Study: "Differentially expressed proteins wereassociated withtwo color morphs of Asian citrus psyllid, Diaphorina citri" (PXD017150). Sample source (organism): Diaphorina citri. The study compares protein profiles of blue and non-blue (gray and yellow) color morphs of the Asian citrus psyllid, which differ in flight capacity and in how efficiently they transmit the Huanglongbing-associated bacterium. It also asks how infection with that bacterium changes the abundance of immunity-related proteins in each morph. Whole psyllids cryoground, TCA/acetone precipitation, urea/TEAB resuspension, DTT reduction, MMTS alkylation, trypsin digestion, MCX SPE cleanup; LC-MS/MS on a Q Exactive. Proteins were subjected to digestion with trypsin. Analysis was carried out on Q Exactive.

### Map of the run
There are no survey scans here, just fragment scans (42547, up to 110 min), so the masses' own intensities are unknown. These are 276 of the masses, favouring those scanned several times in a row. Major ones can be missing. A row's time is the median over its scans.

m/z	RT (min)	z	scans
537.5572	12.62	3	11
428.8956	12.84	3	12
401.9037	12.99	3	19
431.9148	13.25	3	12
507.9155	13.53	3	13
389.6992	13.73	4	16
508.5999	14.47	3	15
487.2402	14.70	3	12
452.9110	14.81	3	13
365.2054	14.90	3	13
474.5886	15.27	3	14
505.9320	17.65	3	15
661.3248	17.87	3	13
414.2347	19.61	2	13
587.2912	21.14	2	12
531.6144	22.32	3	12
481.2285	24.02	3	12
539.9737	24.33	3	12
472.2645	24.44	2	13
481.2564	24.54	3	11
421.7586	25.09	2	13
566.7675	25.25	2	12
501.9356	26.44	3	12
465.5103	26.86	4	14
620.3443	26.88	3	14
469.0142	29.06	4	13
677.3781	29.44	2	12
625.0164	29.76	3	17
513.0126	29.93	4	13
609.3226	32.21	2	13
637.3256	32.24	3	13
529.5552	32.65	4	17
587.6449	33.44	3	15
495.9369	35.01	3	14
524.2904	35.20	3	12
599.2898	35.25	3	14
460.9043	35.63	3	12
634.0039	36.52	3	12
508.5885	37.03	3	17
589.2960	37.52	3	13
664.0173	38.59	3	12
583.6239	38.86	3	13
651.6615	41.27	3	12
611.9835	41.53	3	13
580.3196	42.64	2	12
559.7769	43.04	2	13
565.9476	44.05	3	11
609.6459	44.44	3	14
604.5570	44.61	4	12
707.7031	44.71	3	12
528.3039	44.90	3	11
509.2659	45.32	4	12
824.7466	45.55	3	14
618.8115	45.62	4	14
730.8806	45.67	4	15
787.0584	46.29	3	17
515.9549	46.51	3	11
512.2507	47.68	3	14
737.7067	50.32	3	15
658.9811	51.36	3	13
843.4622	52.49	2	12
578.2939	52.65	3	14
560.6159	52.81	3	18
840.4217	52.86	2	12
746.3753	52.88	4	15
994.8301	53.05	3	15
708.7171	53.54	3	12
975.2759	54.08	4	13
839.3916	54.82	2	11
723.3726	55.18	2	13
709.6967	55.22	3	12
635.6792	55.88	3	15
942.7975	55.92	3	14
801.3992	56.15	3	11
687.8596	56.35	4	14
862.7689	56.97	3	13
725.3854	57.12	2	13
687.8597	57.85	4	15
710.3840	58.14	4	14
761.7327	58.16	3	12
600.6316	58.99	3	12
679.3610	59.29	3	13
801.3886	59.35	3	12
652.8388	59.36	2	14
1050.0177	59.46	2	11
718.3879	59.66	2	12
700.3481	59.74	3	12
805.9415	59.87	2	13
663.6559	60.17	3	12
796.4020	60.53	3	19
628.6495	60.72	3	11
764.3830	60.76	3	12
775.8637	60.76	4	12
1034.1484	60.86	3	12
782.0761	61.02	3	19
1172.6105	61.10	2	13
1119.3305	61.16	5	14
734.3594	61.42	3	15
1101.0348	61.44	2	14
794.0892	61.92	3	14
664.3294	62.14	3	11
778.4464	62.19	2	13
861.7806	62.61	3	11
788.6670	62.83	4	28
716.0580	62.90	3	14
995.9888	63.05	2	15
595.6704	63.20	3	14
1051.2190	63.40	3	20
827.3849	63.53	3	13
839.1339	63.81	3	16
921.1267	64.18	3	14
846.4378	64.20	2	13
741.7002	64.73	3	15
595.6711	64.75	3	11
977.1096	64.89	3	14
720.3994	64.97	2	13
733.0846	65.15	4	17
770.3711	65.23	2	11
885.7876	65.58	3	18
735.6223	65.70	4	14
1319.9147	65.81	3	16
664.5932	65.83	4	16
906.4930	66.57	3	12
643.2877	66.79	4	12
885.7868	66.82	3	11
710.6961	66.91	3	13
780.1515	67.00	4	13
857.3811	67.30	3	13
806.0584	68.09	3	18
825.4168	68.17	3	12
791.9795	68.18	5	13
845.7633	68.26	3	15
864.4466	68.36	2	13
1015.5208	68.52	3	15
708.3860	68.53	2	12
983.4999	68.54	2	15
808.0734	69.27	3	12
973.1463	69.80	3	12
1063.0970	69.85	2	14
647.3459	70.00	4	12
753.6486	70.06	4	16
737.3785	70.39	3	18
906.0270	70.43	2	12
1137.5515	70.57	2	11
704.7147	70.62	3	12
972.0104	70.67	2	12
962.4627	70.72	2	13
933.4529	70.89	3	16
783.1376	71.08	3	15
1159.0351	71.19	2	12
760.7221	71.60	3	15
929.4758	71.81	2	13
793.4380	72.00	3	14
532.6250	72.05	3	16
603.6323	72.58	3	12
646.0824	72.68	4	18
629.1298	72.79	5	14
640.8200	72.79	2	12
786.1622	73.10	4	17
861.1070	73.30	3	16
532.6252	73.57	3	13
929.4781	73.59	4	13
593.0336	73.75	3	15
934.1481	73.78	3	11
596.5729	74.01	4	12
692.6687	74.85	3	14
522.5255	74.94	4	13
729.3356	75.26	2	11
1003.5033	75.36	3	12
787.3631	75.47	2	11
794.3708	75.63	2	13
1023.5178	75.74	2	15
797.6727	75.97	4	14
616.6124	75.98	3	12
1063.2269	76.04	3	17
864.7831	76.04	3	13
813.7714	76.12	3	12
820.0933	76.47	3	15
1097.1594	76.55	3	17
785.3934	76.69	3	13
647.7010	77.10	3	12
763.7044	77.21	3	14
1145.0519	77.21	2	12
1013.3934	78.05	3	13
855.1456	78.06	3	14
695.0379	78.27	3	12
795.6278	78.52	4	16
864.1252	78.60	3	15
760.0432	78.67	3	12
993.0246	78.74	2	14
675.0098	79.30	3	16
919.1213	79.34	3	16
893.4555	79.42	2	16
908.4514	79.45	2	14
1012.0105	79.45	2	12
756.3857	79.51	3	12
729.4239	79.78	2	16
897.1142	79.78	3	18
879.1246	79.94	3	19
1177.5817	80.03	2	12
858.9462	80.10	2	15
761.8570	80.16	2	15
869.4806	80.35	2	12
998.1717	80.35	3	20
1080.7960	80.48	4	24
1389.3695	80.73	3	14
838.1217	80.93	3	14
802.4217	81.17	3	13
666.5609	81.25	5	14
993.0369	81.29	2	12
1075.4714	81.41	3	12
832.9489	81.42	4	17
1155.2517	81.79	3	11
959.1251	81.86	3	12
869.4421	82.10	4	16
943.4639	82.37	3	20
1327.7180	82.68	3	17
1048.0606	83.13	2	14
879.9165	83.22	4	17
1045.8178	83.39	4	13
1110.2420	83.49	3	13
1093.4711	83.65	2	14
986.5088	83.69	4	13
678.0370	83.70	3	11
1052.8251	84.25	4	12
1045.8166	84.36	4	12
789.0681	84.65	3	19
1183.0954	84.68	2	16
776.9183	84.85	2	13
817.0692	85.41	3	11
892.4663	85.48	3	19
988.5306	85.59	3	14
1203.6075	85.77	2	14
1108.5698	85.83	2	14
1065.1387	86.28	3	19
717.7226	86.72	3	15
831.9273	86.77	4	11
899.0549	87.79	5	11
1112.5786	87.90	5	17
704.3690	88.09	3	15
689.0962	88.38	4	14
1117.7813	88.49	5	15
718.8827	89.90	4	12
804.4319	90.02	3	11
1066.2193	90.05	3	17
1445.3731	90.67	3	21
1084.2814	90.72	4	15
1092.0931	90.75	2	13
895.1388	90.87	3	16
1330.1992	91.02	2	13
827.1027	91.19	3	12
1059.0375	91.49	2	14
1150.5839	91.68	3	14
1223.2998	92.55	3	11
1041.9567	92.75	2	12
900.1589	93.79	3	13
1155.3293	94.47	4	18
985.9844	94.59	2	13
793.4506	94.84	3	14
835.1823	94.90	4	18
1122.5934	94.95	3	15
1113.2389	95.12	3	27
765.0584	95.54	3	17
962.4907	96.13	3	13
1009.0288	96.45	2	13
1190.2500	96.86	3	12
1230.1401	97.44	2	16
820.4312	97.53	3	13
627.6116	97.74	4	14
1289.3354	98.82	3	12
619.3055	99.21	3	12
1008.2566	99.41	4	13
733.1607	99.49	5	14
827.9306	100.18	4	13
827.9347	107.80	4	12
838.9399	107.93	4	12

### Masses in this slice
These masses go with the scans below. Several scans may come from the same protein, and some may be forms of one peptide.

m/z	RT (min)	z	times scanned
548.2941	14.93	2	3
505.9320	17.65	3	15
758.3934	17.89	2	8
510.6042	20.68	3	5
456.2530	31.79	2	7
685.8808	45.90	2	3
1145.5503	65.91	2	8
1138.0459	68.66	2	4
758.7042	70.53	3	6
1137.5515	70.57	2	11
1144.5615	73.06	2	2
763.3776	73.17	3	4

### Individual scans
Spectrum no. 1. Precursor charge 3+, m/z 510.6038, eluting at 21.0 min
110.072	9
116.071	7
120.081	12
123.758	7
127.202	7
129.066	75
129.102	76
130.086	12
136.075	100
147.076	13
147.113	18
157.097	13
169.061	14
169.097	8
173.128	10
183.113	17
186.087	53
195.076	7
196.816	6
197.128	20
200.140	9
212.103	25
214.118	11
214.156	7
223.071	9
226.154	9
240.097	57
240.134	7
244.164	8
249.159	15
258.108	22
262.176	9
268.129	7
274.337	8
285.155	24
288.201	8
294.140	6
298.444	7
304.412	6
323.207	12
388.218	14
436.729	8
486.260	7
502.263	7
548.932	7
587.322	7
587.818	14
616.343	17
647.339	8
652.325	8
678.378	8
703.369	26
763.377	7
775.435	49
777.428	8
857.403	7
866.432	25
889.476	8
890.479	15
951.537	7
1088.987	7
Fragment annotation: y1 at 147.113; y5 at 678.378; y6 at 775.435; y6^2 at 388.218; y7 at 889.476; y10^2 at 587.322; b2 at 258.108; y1-H2O at 129.102; y1-NH3 at 130.086; y7-NH3^2 at 436.729; y8-NH3^2 at 486.260; b2-H2O at 240.097; int. QVG at 285.155; int. PPK at 323.207; imm Y at 136.075
Call: EQVGQVNPPKYE[+14.0157]K (moderate, 80%) or EQVGQVNPPK[+14.0157]YEK (very low, 10%)
The fragments leave the site open.
Protein: Myosin heavy chain, muscle-like isoform X2 (LOC103524328, A0A3Q0JLG5)

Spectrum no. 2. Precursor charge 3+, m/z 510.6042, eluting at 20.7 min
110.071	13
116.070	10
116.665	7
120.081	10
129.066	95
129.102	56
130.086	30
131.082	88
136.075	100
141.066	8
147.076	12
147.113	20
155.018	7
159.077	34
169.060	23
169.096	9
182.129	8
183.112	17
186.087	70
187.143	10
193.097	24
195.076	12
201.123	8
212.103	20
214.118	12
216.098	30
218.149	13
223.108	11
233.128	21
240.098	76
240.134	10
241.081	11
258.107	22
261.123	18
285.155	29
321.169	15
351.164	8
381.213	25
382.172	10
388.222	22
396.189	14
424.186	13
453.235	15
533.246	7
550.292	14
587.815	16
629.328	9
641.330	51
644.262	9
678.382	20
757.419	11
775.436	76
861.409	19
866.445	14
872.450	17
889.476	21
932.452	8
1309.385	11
Fragment annotation: y1 at 147.113; y3 at 453.235; y5 at 678.382; y6 at 775.436; y6^2 at 388.222; y7 at 889.476; b2 at 258.107; b6 at 641.330; y1-H2O at 129.102; y1-NH3 at 130.086; y6-H2O at 757.419; y7-NH3 at 872.450; y9-NH3^2 at 550.292; b2-H2O at 240.098; b2-NH3 at 241.081; b4-H2O at 396.189; b9-NH3 at 932.452; int. QVG at 285.155; int. PPKYE[+14.0157] at 629.328; imm Y at 136.075
Call: EQVGQVNPPKYE[+14.0157]K (high, 85%)
Protein: Myosin heavy chain, muscle-like isoform X2 (LOC103524328, A0A3Q0JLG5)

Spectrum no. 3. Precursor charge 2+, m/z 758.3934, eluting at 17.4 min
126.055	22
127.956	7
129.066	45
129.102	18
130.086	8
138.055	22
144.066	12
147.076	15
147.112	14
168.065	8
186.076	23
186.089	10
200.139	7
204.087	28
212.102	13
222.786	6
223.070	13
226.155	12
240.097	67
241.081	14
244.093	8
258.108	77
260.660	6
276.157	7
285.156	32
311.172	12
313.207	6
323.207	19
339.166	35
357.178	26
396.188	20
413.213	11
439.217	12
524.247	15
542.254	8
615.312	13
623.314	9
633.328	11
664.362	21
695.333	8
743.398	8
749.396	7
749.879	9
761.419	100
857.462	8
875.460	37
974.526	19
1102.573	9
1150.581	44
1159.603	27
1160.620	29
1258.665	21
Compared with scan 2, this peptide measures about 14.02 Da lighter. The peaks in common include scan 2's b2 and y1. Moved by the same mass: scan 2's y3 to 439.217, y5 to 664.362, y6 to 761.419, y7 to 875.460.
Fragment annotation: y1 at 147.112; y2 at 276.157; y3 at 439.217; y5 at 664.362; y6 at 761.419; y7 at 875.460; y8 at 974.526; y9 at 1102.573; y10 at 1159.603; y11 at 1258.665; b2 at 258.108; b3 at 357.178; b5 at 542.254; y1-H2O at 129.102; y1-NH3 at 130.086; y6-H2O at 743.398; y7-H2O at 857.462; b2-H2O at 240.097; b2-NH3 at 241.081; b3-H2O at 339.166; b4-H2O at 396.188; b5-H2O at 524.247; b6-H2O at 623.314; precursor-H2O^2 at 749.396; precursor-NH3^2 at 749.879; int. NP at 212.102; int. PK at 226.155; int. QVG at 285.156; int. VNP at 311.172; int. PPK at 323.207; int. QVGQ at 413.213; int. PPKYE at 615.312
Call: EQVGQVNPPKYEK (very high, 99%)
Protein: Myosin heavy chain, muscle-like isoform X2 (LOC103524328, A0A3Q0JLG5)

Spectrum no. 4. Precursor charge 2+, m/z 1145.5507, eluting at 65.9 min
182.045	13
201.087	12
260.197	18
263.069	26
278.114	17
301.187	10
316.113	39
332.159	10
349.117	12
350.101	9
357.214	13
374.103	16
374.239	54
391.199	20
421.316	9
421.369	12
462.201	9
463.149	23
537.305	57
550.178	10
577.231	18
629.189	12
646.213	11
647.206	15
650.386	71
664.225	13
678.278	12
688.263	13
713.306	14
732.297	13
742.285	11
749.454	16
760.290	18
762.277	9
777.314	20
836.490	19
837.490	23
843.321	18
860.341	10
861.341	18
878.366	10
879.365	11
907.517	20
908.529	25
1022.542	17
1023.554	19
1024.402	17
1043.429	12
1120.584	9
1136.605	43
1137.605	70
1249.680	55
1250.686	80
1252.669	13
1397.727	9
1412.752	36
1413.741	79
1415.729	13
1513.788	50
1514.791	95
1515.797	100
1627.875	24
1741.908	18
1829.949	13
Fragment annotation: y2 at 260.197; y3 at 374.239; y4 at 537.305; y5 at 650.386; y6 at 749.454; y7 at 836.490; y8 at 907.517; y9 at 1022.542; y10 at 1136.605; y11 at 1249.680; y12 at 1412.752; y13 at 1513.788; b2 at 201.087; b3 at 316.113; b4 at 463.149; b5 at 550.178; b6 at 664.225; b7 at 777.314; b8 at 878.366; y3-NH3 at 357.214; b6-H2O at 646.213; b6-NH3 at 647.206; b7-CH4SO at 713.306; b7-NH3 at 760.290; b8-H2O at 860.341; b8-NH3 at 861.341; b9-NH3 at 1024.402; int. DM[+15.9949] at 263.069; int. YN at 278.114; int. M[+15.9949]SN at 349.117; int. DM[+15.9949]S at 350.101; int. YLN at 391.199; int. M[+15.9949]SNL at 462.201; b8+i at 879.365; y9+i at 1023.554; y11+i at 1250.686
Call: AEDM[+15.9949]SNLTYLNDASVLYNLK (very high, 99%)
Protein: Myosin heavy chain, muscle-like isoform X2 (LOC103524328, A0A3Q0JLG5)

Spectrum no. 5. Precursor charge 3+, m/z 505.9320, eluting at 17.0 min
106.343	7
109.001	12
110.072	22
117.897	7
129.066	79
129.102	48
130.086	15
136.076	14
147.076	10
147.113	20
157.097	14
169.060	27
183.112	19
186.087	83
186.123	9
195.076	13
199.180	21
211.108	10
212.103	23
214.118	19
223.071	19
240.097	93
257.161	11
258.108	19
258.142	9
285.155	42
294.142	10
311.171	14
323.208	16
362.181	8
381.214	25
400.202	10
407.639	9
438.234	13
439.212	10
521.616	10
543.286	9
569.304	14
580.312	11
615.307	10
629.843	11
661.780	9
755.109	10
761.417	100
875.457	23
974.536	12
Same neutral mass as scan 3, at another charge and at about the same time. Recurring here: scan 3's b2, y1, y3, y6, y7 and y8.
Fragment annotation: y1 at 147.113; y3 at 439.212; y6 at 761.417; y6^2 at 381.214; y7 at 875.457; y7^2 at 438.234; y8 at 974.536; y10^2 at 580.312; y11^2 at 629.843; b2 at 258.108; y1-H2O at 129.102; y1-NH3 at 130.086; y2-H2O at 258.142; y3-H2O^2 at 211.108; y9-NH3^2 at 543.286; b2-H2O at 240.097; int. QVG at 285.155; int. VNP at 311.171; int. PPK at 323.208; imm Y at 136.076
Call: EQVGQVNPPKYEK (very high, 99%)
Protein: Myosin heavy chain, muscle-like isoform X2 (LOC103524328, A0A3Q0JLG5)

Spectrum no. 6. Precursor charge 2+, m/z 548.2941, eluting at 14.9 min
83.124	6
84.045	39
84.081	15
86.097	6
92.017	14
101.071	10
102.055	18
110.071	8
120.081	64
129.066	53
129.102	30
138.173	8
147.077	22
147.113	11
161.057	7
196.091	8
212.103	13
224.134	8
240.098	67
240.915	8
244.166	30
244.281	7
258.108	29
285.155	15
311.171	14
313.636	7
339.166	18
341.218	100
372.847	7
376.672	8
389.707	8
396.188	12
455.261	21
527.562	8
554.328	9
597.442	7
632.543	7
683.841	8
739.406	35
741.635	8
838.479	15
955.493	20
Against scan 3, the neutral mass is about 420.20 Da lighter. Shared peaks include scan 3's b2 and y1. Shifted by that mass: scan 3's y5 to 244.166 (y2 here), y6 to 341.218 (y3 here), y7 to 455.261 (y4 here), y8 to 554.328 (y5 here), y10 to 739.406 (y7 here).
Fragment annotation: y1 at 147.113; y2 at 244.166; y3 at 341.218; y4 at 455.261; y5 at 554.328; y7 at 739.406; y8 at 838.479; b2 at 258.108; y1-H2O at 129.102; b2-H2O at 240.098; b3-H2O at 339.166; b4-H2O at 396.188; a1 at 102.055; int. NP at 212.103; int. QVG at 285.155; int. VNP at 311.171; imm E-H2O at 84.045; imm K-NH3 at 84.081; imm Q at 101.071
Call: EQVGQVNPPK (very high, 99%)
Protein: Myosin heavy chain, muscle-like isoform X2 (LOC103524328, A0A3Q0JLG5)

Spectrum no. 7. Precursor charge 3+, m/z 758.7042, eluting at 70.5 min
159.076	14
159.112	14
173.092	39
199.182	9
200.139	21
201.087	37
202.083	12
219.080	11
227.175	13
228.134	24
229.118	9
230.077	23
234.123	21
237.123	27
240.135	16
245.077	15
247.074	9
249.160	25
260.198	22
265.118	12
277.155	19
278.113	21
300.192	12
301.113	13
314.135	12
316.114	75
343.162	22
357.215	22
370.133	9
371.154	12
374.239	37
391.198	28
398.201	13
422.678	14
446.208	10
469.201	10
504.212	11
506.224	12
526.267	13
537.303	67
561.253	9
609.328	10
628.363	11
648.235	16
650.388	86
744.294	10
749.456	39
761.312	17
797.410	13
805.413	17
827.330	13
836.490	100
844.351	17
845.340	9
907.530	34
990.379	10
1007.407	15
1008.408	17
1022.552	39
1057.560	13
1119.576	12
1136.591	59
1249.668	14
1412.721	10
Against scan 4, the neutral mass is about 16.00 Da lighter. Recurring here: that scan's y5, y6, y7, y8, y9, y10, y11 and y12. Moved by the same mass: that scan's b6 to 648.235, b7 to 761.312.
Fragment annotation: y2 at 260.198; y3 at 374.239; y4 at 537.303; y5 at 650.388; y6 at 749.456; y7 at 836.490; y8 at 907.530; y9 at 1022.552; y10 at 1136.591; y11 at 1249.668; y12 at 1412.721; b2 at 201.087; b3 at 316.114; b6 at 648.235; b7 at 761.312; y3-NH3 at 357.215; y10-NH3 at 1119.576; b7-NH3 at 744.294; b8-H2O at 844.351; b8-NH3 at 845.340; b9-H2O at 1007.407; b9-NH3 at 1008.408; a2 at 173.092; int. AS at 159.076; int. NL-CO at 200.139; int. SN at 202.083; int. MS at 219.080; int. NL at 228.134; int. ND at 230.077; int. TY-CO at 237.123; int. ED at 245.077; int. DM at 247.074; int. YL-CO at 249.160; int. TY at 265.118; int. YL at 277.155; int. YN at 278.113; int. SVL at 300.192; int. NDA at 301.113; int. LND at 343.162; int. YLN at 391.198; int. MSNL at 446.208; int. YLND at 506.224
Call: AEDMSNLTYLNDASVLYNLK (very high, 99%)
Protein: Myosin heavy chain, muscle-like isoform X2 (LOC103524328, A0A3Q0JLG5)

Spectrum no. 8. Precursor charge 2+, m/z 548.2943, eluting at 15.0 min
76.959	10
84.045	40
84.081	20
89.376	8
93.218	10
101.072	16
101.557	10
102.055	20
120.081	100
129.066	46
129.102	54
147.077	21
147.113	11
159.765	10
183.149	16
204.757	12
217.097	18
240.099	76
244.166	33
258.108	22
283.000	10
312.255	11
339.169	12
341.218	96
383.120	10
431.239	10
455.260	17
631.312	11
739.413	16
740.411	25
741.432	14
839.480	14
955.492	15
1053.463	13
Same precursor as scan 6 and at about the same time. The peaks in common include that scan's b2, y1, y2, y3, y4 and y7.
Fragment annotation: y1 at 147.113; y2 at 244.166; y3 at 341.218; y4 at 455.260; y7 at 739.413; b2 at 258.108; y1-H2O at 129.102; b2-H2O at 240.099; b3-H2O at 339.169; a1 at 102.055; imm E-H2O at 84.045; imm K-NH3 at 84.081; imm Q at 101.072
Call: EQVGQVNPPK (very high, 99%)
Protein: Myosin heavy chain, muscle-like isoform X2 (LOC103524328, A0A3Q0JLG5)

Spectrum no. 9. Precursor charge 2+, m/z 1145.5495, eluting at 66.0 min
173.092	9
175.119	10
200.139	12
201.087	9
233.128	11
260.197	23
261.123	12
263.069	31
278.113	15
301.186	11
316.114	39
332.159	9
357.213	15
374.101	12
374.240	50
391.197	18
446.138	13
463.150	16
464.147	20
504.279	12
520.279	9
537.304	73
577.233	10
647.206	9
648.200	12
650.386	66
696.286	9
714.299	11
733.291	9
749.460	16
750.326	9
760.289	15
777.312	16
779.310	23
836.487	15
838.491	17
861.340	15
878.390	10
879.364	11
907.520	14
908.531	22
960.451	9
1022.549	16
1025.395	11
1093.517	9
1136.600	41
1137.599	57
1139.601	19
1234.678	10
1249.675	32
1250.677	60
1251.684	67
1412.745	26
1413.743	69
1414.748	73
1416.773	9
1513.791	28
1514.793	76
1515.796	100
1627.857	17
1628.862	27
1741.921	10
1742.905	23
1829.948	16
The same precursor as scan 4 and at about the same time. Shared peaks include scan 4's y6, y7, y8, y9, y10, y11, y12 and y13.
Fragment annotation: y2 at 260.197; y3 at 374.240; y4 at 537.304; y5 at 650.386; y6 at 749.460; y7 at 836.487; y8 at 907.520; y9 at 1022.549; y10 at 1136.600; y11 at 1249.675; y12 at 1412.745; y13 at 1513.791; b2 at 201.087; b3 at 316.114; b4 at 463.150; b7 at 777.312; y3-NH3 at 357.213; y4-NH3 at 520.279; b6-NH3 at 647.206; b7-NH3 at 760.289; b8-NH3 at 861.340; a2 at 173.092; int. YLN at 391.197; int. DM[+15.9949]SN at 464.147; int. LYNL at 504.279
Call: AEDM[+15.9949]SNLTYLNDASVLYNLK (very high, 99%)
Protein: Myosin heavy chain, muscle-like isoform X2 (LOC103524328, A0A3Q0JLG5)

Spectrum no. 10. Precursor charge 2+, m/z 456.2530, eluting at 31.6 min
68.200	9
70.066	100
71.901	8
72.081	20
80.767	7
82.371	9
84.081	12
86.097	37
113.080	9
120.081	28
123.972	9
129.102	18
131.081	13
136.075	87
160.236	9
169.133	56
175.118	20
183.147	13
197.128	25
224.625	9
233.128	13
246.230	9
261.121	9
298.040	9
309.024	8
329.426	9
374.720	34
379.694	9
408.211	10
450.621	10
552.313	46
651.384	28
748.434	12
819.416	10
Fragment annotation: y1 at 175.118; y4 at 552.313; y5 at 651.384; y6 at 748.434; y6^2 at 374.720; b2 at 261.121; a2 at 233.128; int. PV-CO at 169.133; int. PV at 197.128; imm P at 70.066; imm V at 72.081; imm L/I at 86.097; imm Y at 136.075
Call: YPVYTLR (very high, 98%)
Protein: Myosin heavy chain, muscle-like isoform X2 (LOC103524328, A0A3Q0JLG5)

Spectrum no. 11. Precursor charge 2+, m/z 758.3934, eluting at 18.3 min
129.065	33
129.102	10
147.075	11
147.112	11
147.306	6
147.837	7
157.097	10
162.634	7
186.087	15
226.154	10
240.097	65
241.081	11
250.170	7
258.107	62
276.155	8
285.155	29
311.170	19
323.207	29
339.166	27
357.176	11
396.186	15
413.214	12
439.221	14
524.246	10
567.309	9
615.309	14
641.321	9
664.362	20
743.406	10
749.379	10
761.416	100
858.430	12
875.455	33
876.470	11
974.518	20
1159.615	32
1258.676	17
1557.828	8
Same precursor as scan 3. Recurring here: scan 3's y2, y3, y5, y6, y7, y8, y10 and y11.
Fragment annotation: y1 at 147.112; y2 at 276.155; y3 at 439.221; y4 at 567.309; y5 at 664.362; y6 at 761.416; y7 at 875.455; y8 at 974.518; y10 at 1159.615; y11 at 1258.676; b2 at 258.107; b3 at 357.176; b6 at 641.321; y1-H2O at 129.102; y6-H2O at 743.406; y7-NH3 at 858.430; b2-H2O at 240.097; b2-NH3 at 241.081; b3-H2O at 339.166; b4-H2O at 396.186; b5-H2O at 524.246; precursor-H2O^2 at 749.379; int. VG at 157.097; int. GQ at 186.087; int. PK at 226.154; int. QVG at 285.155; int. VNP at 311.170; int. PPK at 323.207; int. QVGQ at 413.214; int. PPKYE at 615.309
Call: EQVGQVNPPKYEK (very high, 99%)
Protein: Myosin heavy chain, muscle-like isoform X2 (LOC103524328, A0A3Q0JLG5)

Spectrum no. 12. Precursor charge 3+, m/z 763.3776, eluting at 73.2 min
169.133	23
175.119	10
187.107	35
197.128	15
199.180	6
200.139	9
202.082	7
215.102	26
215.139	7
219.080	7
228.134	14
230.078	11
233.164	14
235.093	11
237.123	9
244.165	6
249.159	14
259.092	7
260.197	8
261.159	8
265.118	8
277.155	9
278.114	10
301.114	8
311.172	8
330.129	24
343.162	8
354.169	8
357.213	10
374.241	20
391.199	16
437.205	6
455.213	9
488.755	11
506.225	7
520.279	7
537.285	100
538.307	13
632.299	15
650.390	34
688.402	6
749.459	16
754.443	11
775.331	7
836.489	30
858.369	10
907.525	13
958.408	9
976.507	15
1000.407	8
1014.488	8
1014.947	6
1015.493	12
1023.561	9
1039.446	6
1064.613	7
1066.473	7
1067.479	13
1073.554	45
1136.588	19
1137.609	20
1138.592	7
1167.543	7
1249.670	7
Relative to scan 7, the neutral mass is about 14.02 Da heavier. The peaks in common include that scan's y2, y3, y5, y6, y7, y8, y10 and y11. Shifted by that mass: scan 7's b2 to 215.102, b3 to 330.129, b7 to 775.331.
Fragment annotation: y2 at 260.197; y3 at 374.241; y5 at 650.390; y6 at 749.459; y7 at 836.489; y8 at 907.525; y10 at 1136.588; y11 at 1249.670; b2 at 215.102; b3 at 330.129; b7 at 775.331; b9 at 1039.446; y3-NH3 at 357.213; y4-NH3 at 520.279; b8-H2O at 858.369; a2 at 187.107; int. NDA at 301.114; int. LND at 343.162; int. YLN at 391.199; int. YLND at 506.225
Call: AE[+14.0157]DMSNLTYLNDASVLYNLK (high, 85%)
Protein: Myosin heavy chain, muscle-like isoform X2 (LOC103524328, A0A3Q0JLG5)

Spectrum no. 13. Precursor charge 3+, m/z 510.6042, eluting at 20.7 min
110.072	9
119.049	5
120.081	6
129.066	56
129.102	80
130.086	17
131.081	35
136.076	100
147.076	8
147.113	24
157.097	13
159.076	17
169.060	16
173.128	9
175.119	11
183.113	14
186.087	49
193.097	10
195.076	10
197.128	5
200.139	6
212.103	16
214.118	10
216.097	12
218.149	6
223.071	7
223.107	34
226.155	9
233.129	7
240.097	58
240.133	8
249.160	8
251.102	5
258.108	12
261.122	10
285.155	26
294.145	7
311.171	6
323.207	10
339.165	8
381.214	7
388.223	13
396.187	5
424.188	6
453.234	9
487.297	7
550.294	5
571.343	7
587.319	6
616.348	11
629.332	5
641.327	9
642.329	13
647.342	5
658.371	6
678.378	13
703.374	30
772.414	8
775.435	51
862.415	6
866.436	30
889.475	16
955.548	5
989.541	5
Same precursor as scan 2 and at about the same time. Recurring here: that scan's b2, b6, y1, y3, y5, y6, y6^2 and y7.
Fragment annotation: y1 at 147.113; y3 at 453.234; y5 at 678.378; y6 at 775.435; y6^2 at 388.223; y7 at 889.475; y10^2 at 587.319; b2 at 258.108; b6 at 641.327; y1-H2O at 129.102; y1-NH3 at 130.086; y9-NH3^2 at 550.294; b2-H2O at 240.097; b3-H2O at 339.165; b4-H2O at 396.187; int. QVG at 285.155; int. VNP at 311.171; int. PPK at 323.207; int. PPKYE[+14.0157] at 629.332; imm Y at 136.076
Call: EQVGQVNPPKYE[+14.0157]K (high, 85%)
Protein: Myosin heavy chain, muscle-like isoform X2 (LOC103524328, A0A3Q0JLG5)

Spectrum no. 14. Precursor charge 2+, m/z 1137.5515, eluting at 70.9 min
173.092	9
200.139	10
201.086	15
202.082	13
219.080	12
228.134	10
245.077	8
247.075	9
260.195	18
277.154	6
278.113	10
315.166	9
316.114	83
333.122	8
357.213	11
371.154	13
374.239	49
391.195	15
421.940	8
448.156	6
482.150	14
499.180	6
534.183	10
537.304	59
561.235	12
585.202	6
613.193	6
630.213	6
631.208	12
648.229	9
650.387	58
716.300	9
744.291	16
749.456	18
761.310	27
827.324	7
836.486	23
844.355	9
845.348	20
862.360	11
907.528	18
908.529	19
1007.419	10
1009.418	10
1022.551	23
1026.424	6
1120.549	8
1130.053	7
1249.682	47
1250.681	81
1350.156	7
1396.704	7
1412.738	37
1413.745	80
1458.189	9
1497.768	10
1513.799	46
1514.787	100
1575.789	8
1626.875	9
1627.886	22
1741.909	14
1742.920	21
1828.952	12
The same neutral mass as scan 7, at another charge and at about the same time. The peaks in common include that scan's y4, y5, y6, y7, y8, y9, y11 and y12.
Fragment annotation: y2 at 260.195; y3 at 374.239; y4 at 537.304; y5 at 650.387; y6 at 749.456; y7 at 836.486; y8 at 907.528; y9 at 1022.551; y11 at 1249.682; y12 at 1412.738; y13 at 1513.799; y14 at 1626.875; b2 at 201.086; b3 at 316.114; b5 at 534.183; b6 at 648.229; b7 at 761.310; b8 at 862.360; y3-NH3 at 357.213; b6-H2O at 630.213; b6-NH3 at 631.208; b7-NH3 at 744.291; b8-H2O at 844.355; b9-H2O at 1007.419; a2 at 173.092; int. NL-CO at 200.139; int. SN at 202.082; int. MS at 219.080; int. NL at 228.134; int. ED at 245.077; int. DM at 247.075; int. YL at 277.154; int. YN at 278.113; int. SNL at 315.166; int. MSN at 333.122; int. YLN at 391.195; y8+i at 908.529
Call: AEDMSNLTYLNDASVLYNLK (very high, 99%)
Protein: Myosin heavy chain, muscle-like isoform X2 (LOC103524328, A0A3Q0JLG5)

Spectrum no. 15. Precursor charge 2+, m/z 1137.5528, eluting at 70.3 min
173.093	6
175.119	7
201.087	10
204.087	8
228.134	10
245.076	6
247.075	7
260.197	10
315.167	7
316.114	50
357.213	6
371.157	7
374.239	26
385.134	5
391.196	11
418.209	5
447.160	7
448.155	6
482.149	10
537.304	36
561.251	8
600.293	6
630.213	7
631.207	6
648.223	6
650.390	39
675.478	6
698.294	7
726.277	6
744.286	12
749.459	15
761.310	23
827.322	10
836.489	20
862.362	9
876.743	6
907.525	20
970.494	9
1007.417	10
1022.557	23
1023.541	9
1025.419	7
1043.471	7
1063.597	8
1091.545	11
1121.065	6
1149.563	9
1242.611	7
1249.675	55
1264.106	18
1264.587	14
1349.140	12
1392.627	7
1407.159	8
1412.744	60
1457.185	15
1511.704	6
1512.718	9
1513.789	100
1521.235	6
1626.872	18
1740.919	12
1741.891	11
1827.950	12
The same neutral mass as scan 7, at another charge and at about the same time. Recurring here: that scan's y4, y5, y6, y7, y8, y9, y11 and y12.
Fragment annotation: y2 at 260.197; y3 at 374.239; y4 at 537.304; y5 at 650.390; y6 at 749.459; y7 at 836.489; y8 at 907.525; y9 at 1022.557; y11 at 1249.675; y12 at 1412.744; y13 at 1513.789; y14 at 1626.872; y15 at 1740.919; y16 at 1827.950; b2 at 201.087; b3 at 316.114; b6 at 648.223; b7 at 761.310; b8 at 862.362; b9 at 1025.419; y3-NH3 at 357.213; b6-H2O at 630.213; b6-NH3 at 631.207; b7-NH3 at 744.286; b9-H2O at 1007.417; a2 at 173.093; int. NL at 228.134; int. ED at 245.076; int. DM at 247.075; int. SNL at 315.167; int. YLN at 391.196
Call: AEDMSNLTYLNDASVLYNLK (very high, 99%)
Protein: Myosin heavy chain, muscle-like isoform X2 (LOC103524328, A0A3Q0JLG5)

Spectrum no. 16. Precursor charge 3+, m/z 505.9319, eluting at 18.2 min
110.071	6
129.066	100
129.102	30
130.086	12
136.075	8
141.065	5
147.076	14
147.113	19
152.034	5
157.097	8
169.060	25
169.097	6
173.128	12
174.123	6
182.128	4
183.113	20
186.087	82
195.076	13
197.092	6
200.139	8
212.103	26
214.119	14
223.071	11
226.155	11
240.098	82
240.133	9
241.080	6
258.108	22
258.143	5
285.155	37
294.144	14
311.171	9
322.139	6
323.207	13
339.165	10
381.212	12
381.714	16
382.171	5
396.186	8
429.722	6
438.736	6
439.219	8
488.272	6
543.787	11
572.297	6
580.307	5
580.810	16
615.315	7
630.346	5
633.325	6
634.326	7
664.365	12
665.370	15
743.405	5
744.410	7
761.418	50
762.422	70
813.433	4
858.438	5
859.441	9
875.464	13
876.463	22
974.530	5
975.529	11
The same precursor as scan 5. Recurring here: scan 5's b2, y1, y3, y6, y6^2, y7, y8 and y10^2.
Fragment annotation: y1 at 147.113; y3 at 439.219; y5 at 664.365; y6 at 761.418; y6^2 at 381.212; y7 at 875.464; y8 at 974.530; y10^2 at 580.307; b2 at 258.108; y1-H2O at 129.102; y1-NH3 at 130.086; y2-H2O at 258.143; y6-H2O at 743.405; y7-NH3 at 858.438; y7-NH3^2 at 429.722; b2-H2O at 240.098; b2-NH3 at 241.080; b3-H2O at 339.165; b4-H2O at 396.186; int. QVG at 285.155; int. VNP at 311.171; int. PPK at 323.207; int. PPKYE at 615.315; imm Y at 136.075
Call: EQVGQVNPPKYEK (very high, 99%)
Protein: Myosin heavy chain, muscle-like isoform X2 (LOC103524328, A0A3Q0JLG5)

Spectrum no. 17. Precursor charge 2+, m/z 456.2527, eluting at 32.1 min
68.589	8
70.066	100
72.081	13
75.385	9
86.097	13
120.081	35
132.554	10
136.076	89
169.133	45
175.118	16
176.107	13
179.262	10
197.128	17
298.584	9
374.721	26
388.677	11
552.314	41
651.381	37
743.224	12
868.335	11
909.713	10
The same precursor as scan 10. Shared peaks include scan 10's y1, y4, y5 and y6^2.
Fragment annotation: y1 at 175.118; y4 at 552.314; y5 at 651.381; y6^2 at 374.721; int. PV-CO at 169.133; int. PV at 197.128; imm P at 70.066; imm V at 72.081; imm L/I at 86.097; imm Y at 136.076
Call: YPVYTLR (very high, 99%)
Protein: Myosin heavy chain, muscle-like isoform X2 (LOC103524328, A0A3Q0JLG5)

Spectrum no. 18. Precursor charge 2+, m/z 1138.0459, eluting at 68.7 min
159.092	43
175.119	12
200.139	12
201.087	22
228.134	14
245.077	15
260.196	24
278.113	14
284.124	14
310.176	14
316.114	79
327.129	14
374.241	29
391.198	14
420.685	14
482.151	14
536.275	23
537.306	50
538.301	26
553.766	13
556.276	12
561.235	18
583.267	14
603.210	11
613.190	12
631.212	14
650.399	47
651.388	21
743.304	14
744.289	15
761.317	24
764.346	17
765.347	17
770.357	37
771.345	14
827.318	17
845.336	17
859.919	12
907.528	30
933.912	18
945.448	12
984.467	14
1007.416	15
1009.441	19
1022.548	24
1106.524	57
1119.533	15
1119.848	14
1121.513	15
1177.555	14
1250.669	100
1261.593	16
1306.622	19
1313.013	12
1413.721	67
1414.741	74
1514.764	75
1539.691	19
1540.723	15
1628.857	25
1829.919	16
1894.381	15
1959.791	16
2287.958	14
Relative to scan 15, the neutral mass is about 0.99 Da heavier. The peaks in common include that scan's b3, b7, y2, y3, y4, y5, y8 and y9. Moved by the same mass: that scan's y11 to 1250.669, y12 to 1413.721, y13 to 1514.764.
Fragment annotation: y2 at 260.196; y3 at 374.241; y4 at 537.306; y5 at 650.399; y8 at 907.528; y9 at 1022.548; y11 at 1250.669; y12 at 1413.721; y13 at 1514.764; b2 at 201.087; b3 at 316.114; b7 at 761.317; b6-NH3 at 631.212; b7-H2O at 743.304; b7-NH3 at 744.289; b8-NH3 at 845.336; b9-H2O at 1007.416; int. NL-CO at 200.139; int. NL at 228.134; int. ED at 245.077; int. YN at 278.113; int. LYN at 391.198
Call: AEDMSNLTYLN[+0.9840]DASVLYNLK (very high, 98%)
Protein: Myosin heavy chain, muscle-like isoform X2 (LOC103524328, A0A3Q0JLG5)

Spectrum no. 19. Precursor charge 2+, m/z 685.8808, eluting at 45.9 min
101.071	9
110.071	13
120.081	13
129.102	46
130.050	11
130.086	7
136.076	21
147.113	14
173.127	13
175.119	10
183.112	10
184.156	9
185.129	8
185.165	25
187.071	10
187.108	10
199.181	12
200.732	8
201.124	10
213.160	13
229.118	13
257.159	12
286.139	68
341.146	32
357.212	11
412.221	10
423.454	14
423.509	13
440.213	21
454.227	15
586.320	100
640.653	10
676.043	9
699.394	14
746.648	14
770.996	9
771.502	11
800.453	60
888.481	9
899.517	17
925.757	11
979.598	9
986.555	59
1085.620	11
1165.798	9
Fragment annotation: y1 at 147.113; y6 at 586.320; y7 at 699.394; y8 at 800.453; y9 at 899.517; y10 at 986.555; y11 at 1085.620; b3 at 286.139; y1-H2O at 129.102; y1-NH3 at 130.086; y3-H2O at 357.212; b5-H2O at 454.227; int. VT-CO at 173.127; int. VT-H2O at 183.112; int. IV-CO at 185.165; int. GE at 187.071; int. VS at 187.108; int. VT at 201.124; int. IV at 213.160; int. DI at 229.118; int. PGGE at 341.146; int. PGGEV at 440.213
Call: GDIVSVTLPGGEVK (very high, 99%)
Protein: Myosin heavy chain, muscle-like isoform X2 (LOC103524328, A0A3Q0JLG5)

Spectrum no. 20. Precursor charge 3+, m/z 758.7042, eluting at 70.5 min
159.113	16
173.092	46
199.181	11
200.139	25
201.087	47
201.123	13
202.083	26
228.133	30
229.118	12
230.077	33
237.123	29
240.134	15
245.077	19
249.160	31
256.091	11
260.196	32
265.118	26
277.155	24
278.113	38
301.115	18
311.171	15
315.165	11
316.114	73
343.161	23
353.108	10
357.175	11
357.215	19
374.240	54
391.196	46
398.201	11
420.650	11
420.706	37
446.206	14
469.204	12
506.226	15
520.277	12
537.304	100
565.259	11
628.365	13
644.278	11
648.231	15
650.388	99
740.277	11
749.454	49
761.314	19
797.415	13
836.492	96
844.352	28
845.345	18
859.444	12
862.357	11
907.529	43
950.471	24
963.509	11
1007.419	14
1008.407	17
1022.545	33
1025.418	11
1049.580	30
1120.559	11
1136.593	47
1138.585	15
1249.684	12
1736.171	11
Same precursor as scan 7 and at about the same time. Recurring here: scan 7's y4, y5, y6, y7, y8, y9, y10 and y11.
Fragment annotation: y2 at 260.196; y3 at 374.240; y4 at 537.304; y5 at 650.388; y6 at 749.454; y7 at 836.492; y8 at 907.529; y9 at 1022.545; y10 at 1136.593; y11 at 1249.684; b2 at 201.087; b3 at 316.114; b6 at 648.231; b7 at 761.314; b8 at 862.357; b9 at 1025.418; y3-NH3 at 357.215; y4-NH3 at 520.277; b8-H2O at 844.352; b8-NH3 at 845.345; b9-H2O at 1007.419; b9-NH3 at 1008.407; a2 at 173.092; int. NL-CO at 200.139; int. SN at 202.083; int. NL at 228.133; int. ND at 230.077; int. TY-CO at 237.123; int. ED at 245.077; int. YL-CO at 249.160; int. TY at 265.118; int. YL at 277.155; int. YN at 278.113; int. NDA at 301.115; int. SNL at 315.165; int. LND at 343.161; int. YLN at 391.196; int. MSNL at 446.206; int. YLND at 506.226
Call: AEDMSNLTYLNDASVLYNLK (very high, 99%)
Protein: Myosin heavy chain, muscle-like isoform X2 (LOC103524328, A0A3Q0JLG5)

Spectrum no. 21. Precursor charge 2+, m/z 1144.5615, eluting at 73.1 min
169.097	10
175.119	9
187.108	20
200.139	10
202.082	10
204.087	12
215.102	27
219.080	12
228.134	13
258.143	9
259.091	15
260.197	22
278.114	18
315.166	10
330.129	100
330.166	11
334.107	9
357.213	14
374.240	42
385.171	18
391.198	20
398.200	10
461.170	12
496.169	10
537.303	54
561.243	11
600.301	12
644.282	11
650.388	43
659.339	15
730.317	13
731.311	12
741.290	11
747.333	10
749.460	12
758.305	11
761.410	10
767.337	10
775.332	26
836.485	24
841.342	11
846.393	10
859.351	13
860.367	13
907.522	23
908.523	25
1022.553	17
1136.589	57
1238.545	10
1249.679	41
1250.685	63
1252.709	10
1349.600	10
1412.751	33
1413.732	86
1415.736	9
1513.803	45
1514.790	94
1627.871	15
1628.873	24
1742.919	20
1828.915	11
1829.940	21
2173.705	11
Same neutral mass as scan 12, in a different charge state and at about the same time. The peaks in common include scan 12's y2, y3, y5, y6, y7, y8, y10 and y11.
Fragment annotation: y2 at 260.197; y3 at 374.240; y4 at 537.303; y5 at 650.388; y6 at 749.460; y7 at 836.485; y8 at 907.522; y9 at 1022.553; y10 at 1136.589; y11 at 1249.679; y12 at 1412.751; y13 at 1513.803; b2 at 215.102; b3 at 330.129; b4 at 461.170; b7 at 775.332; y3-NH3 at 357.213; b7-NH3 at 758.305; b8-NH3 at 859.351; a2 at 187.108; a7 at 747.333; int. NL-CO at 200.139; int. SN at 202.082; int. MS at 219.080; int. NL at 228.134; int. ASV at 258.143; int. E[+14.0157]D at 259.091; int. YN at 278.114; int. SNL at 315.166; int. DMS at 334.107; int. YLN at 391.198; y8+i at 908.523; y11+i at 1250.685
Call: AE[+14.0157]DMSNLTYLNDASVLYNLK (high, 85%)
Protein: Myosin heavy chain, muscle-like isoform X2 (LOC103524328, A0A3Q0JLG5)

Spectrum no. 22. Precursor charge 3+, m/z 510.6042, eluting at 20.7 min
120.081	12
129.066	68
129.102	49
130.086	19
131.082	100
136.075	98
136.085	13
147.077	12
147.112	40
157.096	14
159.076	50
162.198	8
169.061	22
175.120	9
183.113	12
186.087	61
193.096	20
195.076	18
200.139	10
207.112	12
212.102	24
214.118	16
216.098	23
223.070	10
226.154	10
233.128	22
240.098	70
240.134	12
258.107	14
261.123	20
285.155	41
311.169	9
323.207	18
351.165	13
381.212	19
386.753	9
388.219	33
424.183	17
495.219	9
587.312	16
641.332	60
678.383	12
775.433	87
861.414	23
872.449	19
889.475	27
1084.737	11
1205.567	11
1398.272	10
The same precursor as scan 2 and at about the same time. The peaks in common include scan 2's b2, y1, y5, y6, y6^2 and y7.
Fragment annotation: y1 at 147.112; y5 at 678.383; y6 at 775.433; y6^2 at 388.219; y7 at 889.475; y10^2 at 587.312; b2 at 258.107; y1-H2O at 129.102; y1-NH3 at 130.086; y7-NH3 at 872.449; b2-H2O at 240.098; int. QVG at 285.155; int. VNP at 311.169; int. PPK at 323.207; imm Y at 136.075
Call: EQVGQVNPPKYE[+14.0157]K (moderate, 80%) or EQVGQVNPPK[+14.0157]YEK (very low, 10%)
The fragments leave the site open.
Protein: Myosin heavy chain, muscle-like isoform X2 (LOC103524328, A0A3Q0JLG5)

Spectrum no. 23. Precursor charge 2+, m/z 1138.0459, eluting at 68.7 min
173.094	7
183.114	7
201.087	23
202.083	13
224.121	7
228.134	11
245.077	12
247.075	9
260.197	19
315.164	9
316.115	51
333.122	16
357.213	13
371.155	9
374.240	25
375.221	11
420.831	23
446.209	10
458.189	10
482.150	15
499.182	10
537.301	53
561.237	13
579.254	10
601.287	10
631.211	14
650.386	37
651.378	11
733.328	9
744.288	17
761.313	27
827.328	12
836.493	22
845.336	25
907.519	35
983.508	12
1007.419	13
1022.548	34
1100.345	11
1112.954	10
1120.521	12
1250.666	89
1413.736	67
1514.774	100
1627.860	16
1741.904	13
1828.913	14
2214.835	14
The same precursor as scan 18 and at about the same time. Recurring here: that scan's y3, y4, y5, y8, y9, y11, y12 and y13.
Fragment annotation: y2 at 260.197; y3 at 374.240; y4 at 537.301; y5 at 650.386; y7 at 836.493; y8 at 907.519; y9 at 1022.548; y11 at 1250.666; y12 at 1413.736; y13 at 1514.774; y14 at 1627.860; y15 at 1741.904; b2 at 201.087; b3 at 316.115; b7 at 761.313; y3-NH3 at 357.213; b7-NH3 at 744.288; b8-NH3 at 845.336; b9-H2O at 1007.419; a2 at 173.094; int. SN at 202.083; int. NL at 228.134; int. ED at 245.077; int. DM at 247.075; int. SNL at 315.164; int. MSN at 333.122; int. MSNL at 446.209
Call: AEDMSNLTYLN[+0.9840]DASVLYNLK (high, 95%)
Protein: Myosin heavy chain, muscle-like isoform X2 (LOC103524328, A0A3Q0JLG5)

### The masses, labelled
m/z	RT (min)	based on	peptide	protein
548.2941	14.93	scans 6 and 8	EQVGQVNPPK	Myosin heavy chain, muscle-like isoform X2 (A0A3Q0JLG5)
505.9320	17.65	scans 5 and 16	EQVGQVNPPKYEK	Myosin heavy chain, muscle-like isoform X2 (A0A3Q0JLG5)
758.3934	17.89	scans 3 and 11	EQVGQVNPPKYEK	Myosin heavy chain, muscle-like isoform X2 (A0A3Q0JLG5)
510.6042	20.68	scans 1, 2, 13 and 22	EQVGQVNPPKYE[+14.0157]K	Myosin heavy chain, muscle-like isoform X2 (A0A3Q0JLG5)
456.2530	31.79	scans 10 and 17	YPVYTLR	Myosin heavy chain, muscle-like isoform X2 (A0A3Q0JLG5)
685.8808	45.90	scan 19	GDIVSVTLPGGEVK	Myosin heavy chain, muscle-like isoform X2 (A0A3Q0JLG5)
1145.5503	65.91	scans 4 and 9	AEDM[+15.9949]SNLTYLNDASVLYNLK	Myosin heavy chain, muscle-like isoform X2 (A0A3Q0JLG5)
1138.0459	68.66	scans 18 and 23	AEDMSNLTYLN[+0.9840]DASVLYNLK	Myosin heavy chain, muscle-like isoform X2 (A0A3Q0JLG5)
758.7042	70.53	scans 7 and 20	AEDMSNLTYLNDASVLYNLK	Myosin heavy chain, muscle-like isoform X2 (A0A3Q0JLG5)
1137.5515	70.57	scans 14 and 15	AEDMSNLTYLNDASVLYNLK	Myosin heavy chain, muscle-like isoform X2 (A0A3Q0JLG5)
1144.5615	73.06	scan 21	AE[+14.0157]DMSNLTYLNDASVLYNLK	Myosin heavy chain, muscle-like isoform X2 (A0A3Q0JLG5)
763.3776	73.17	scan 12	AE[+14.0157]DMSNLTYLNDASVLYNLK	Myosin heavy chain, muscle-like isoform X2 (A0A3Q0JLG5)

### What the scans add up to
- Scans 1, 2, 3, 4, 5, 6, 7, 8, 9, 10, 11, 12, 13, 14, 15, 16, 17, 18, 19, 20, 21, 22 and 23: 5 peptides of Myosin heavy chain, muscle-like isoform X2 (LOC103524328, A0A3Q0JLG5). These scans cover residues 58-71, 76-108 and 133-139 of its 642 residues.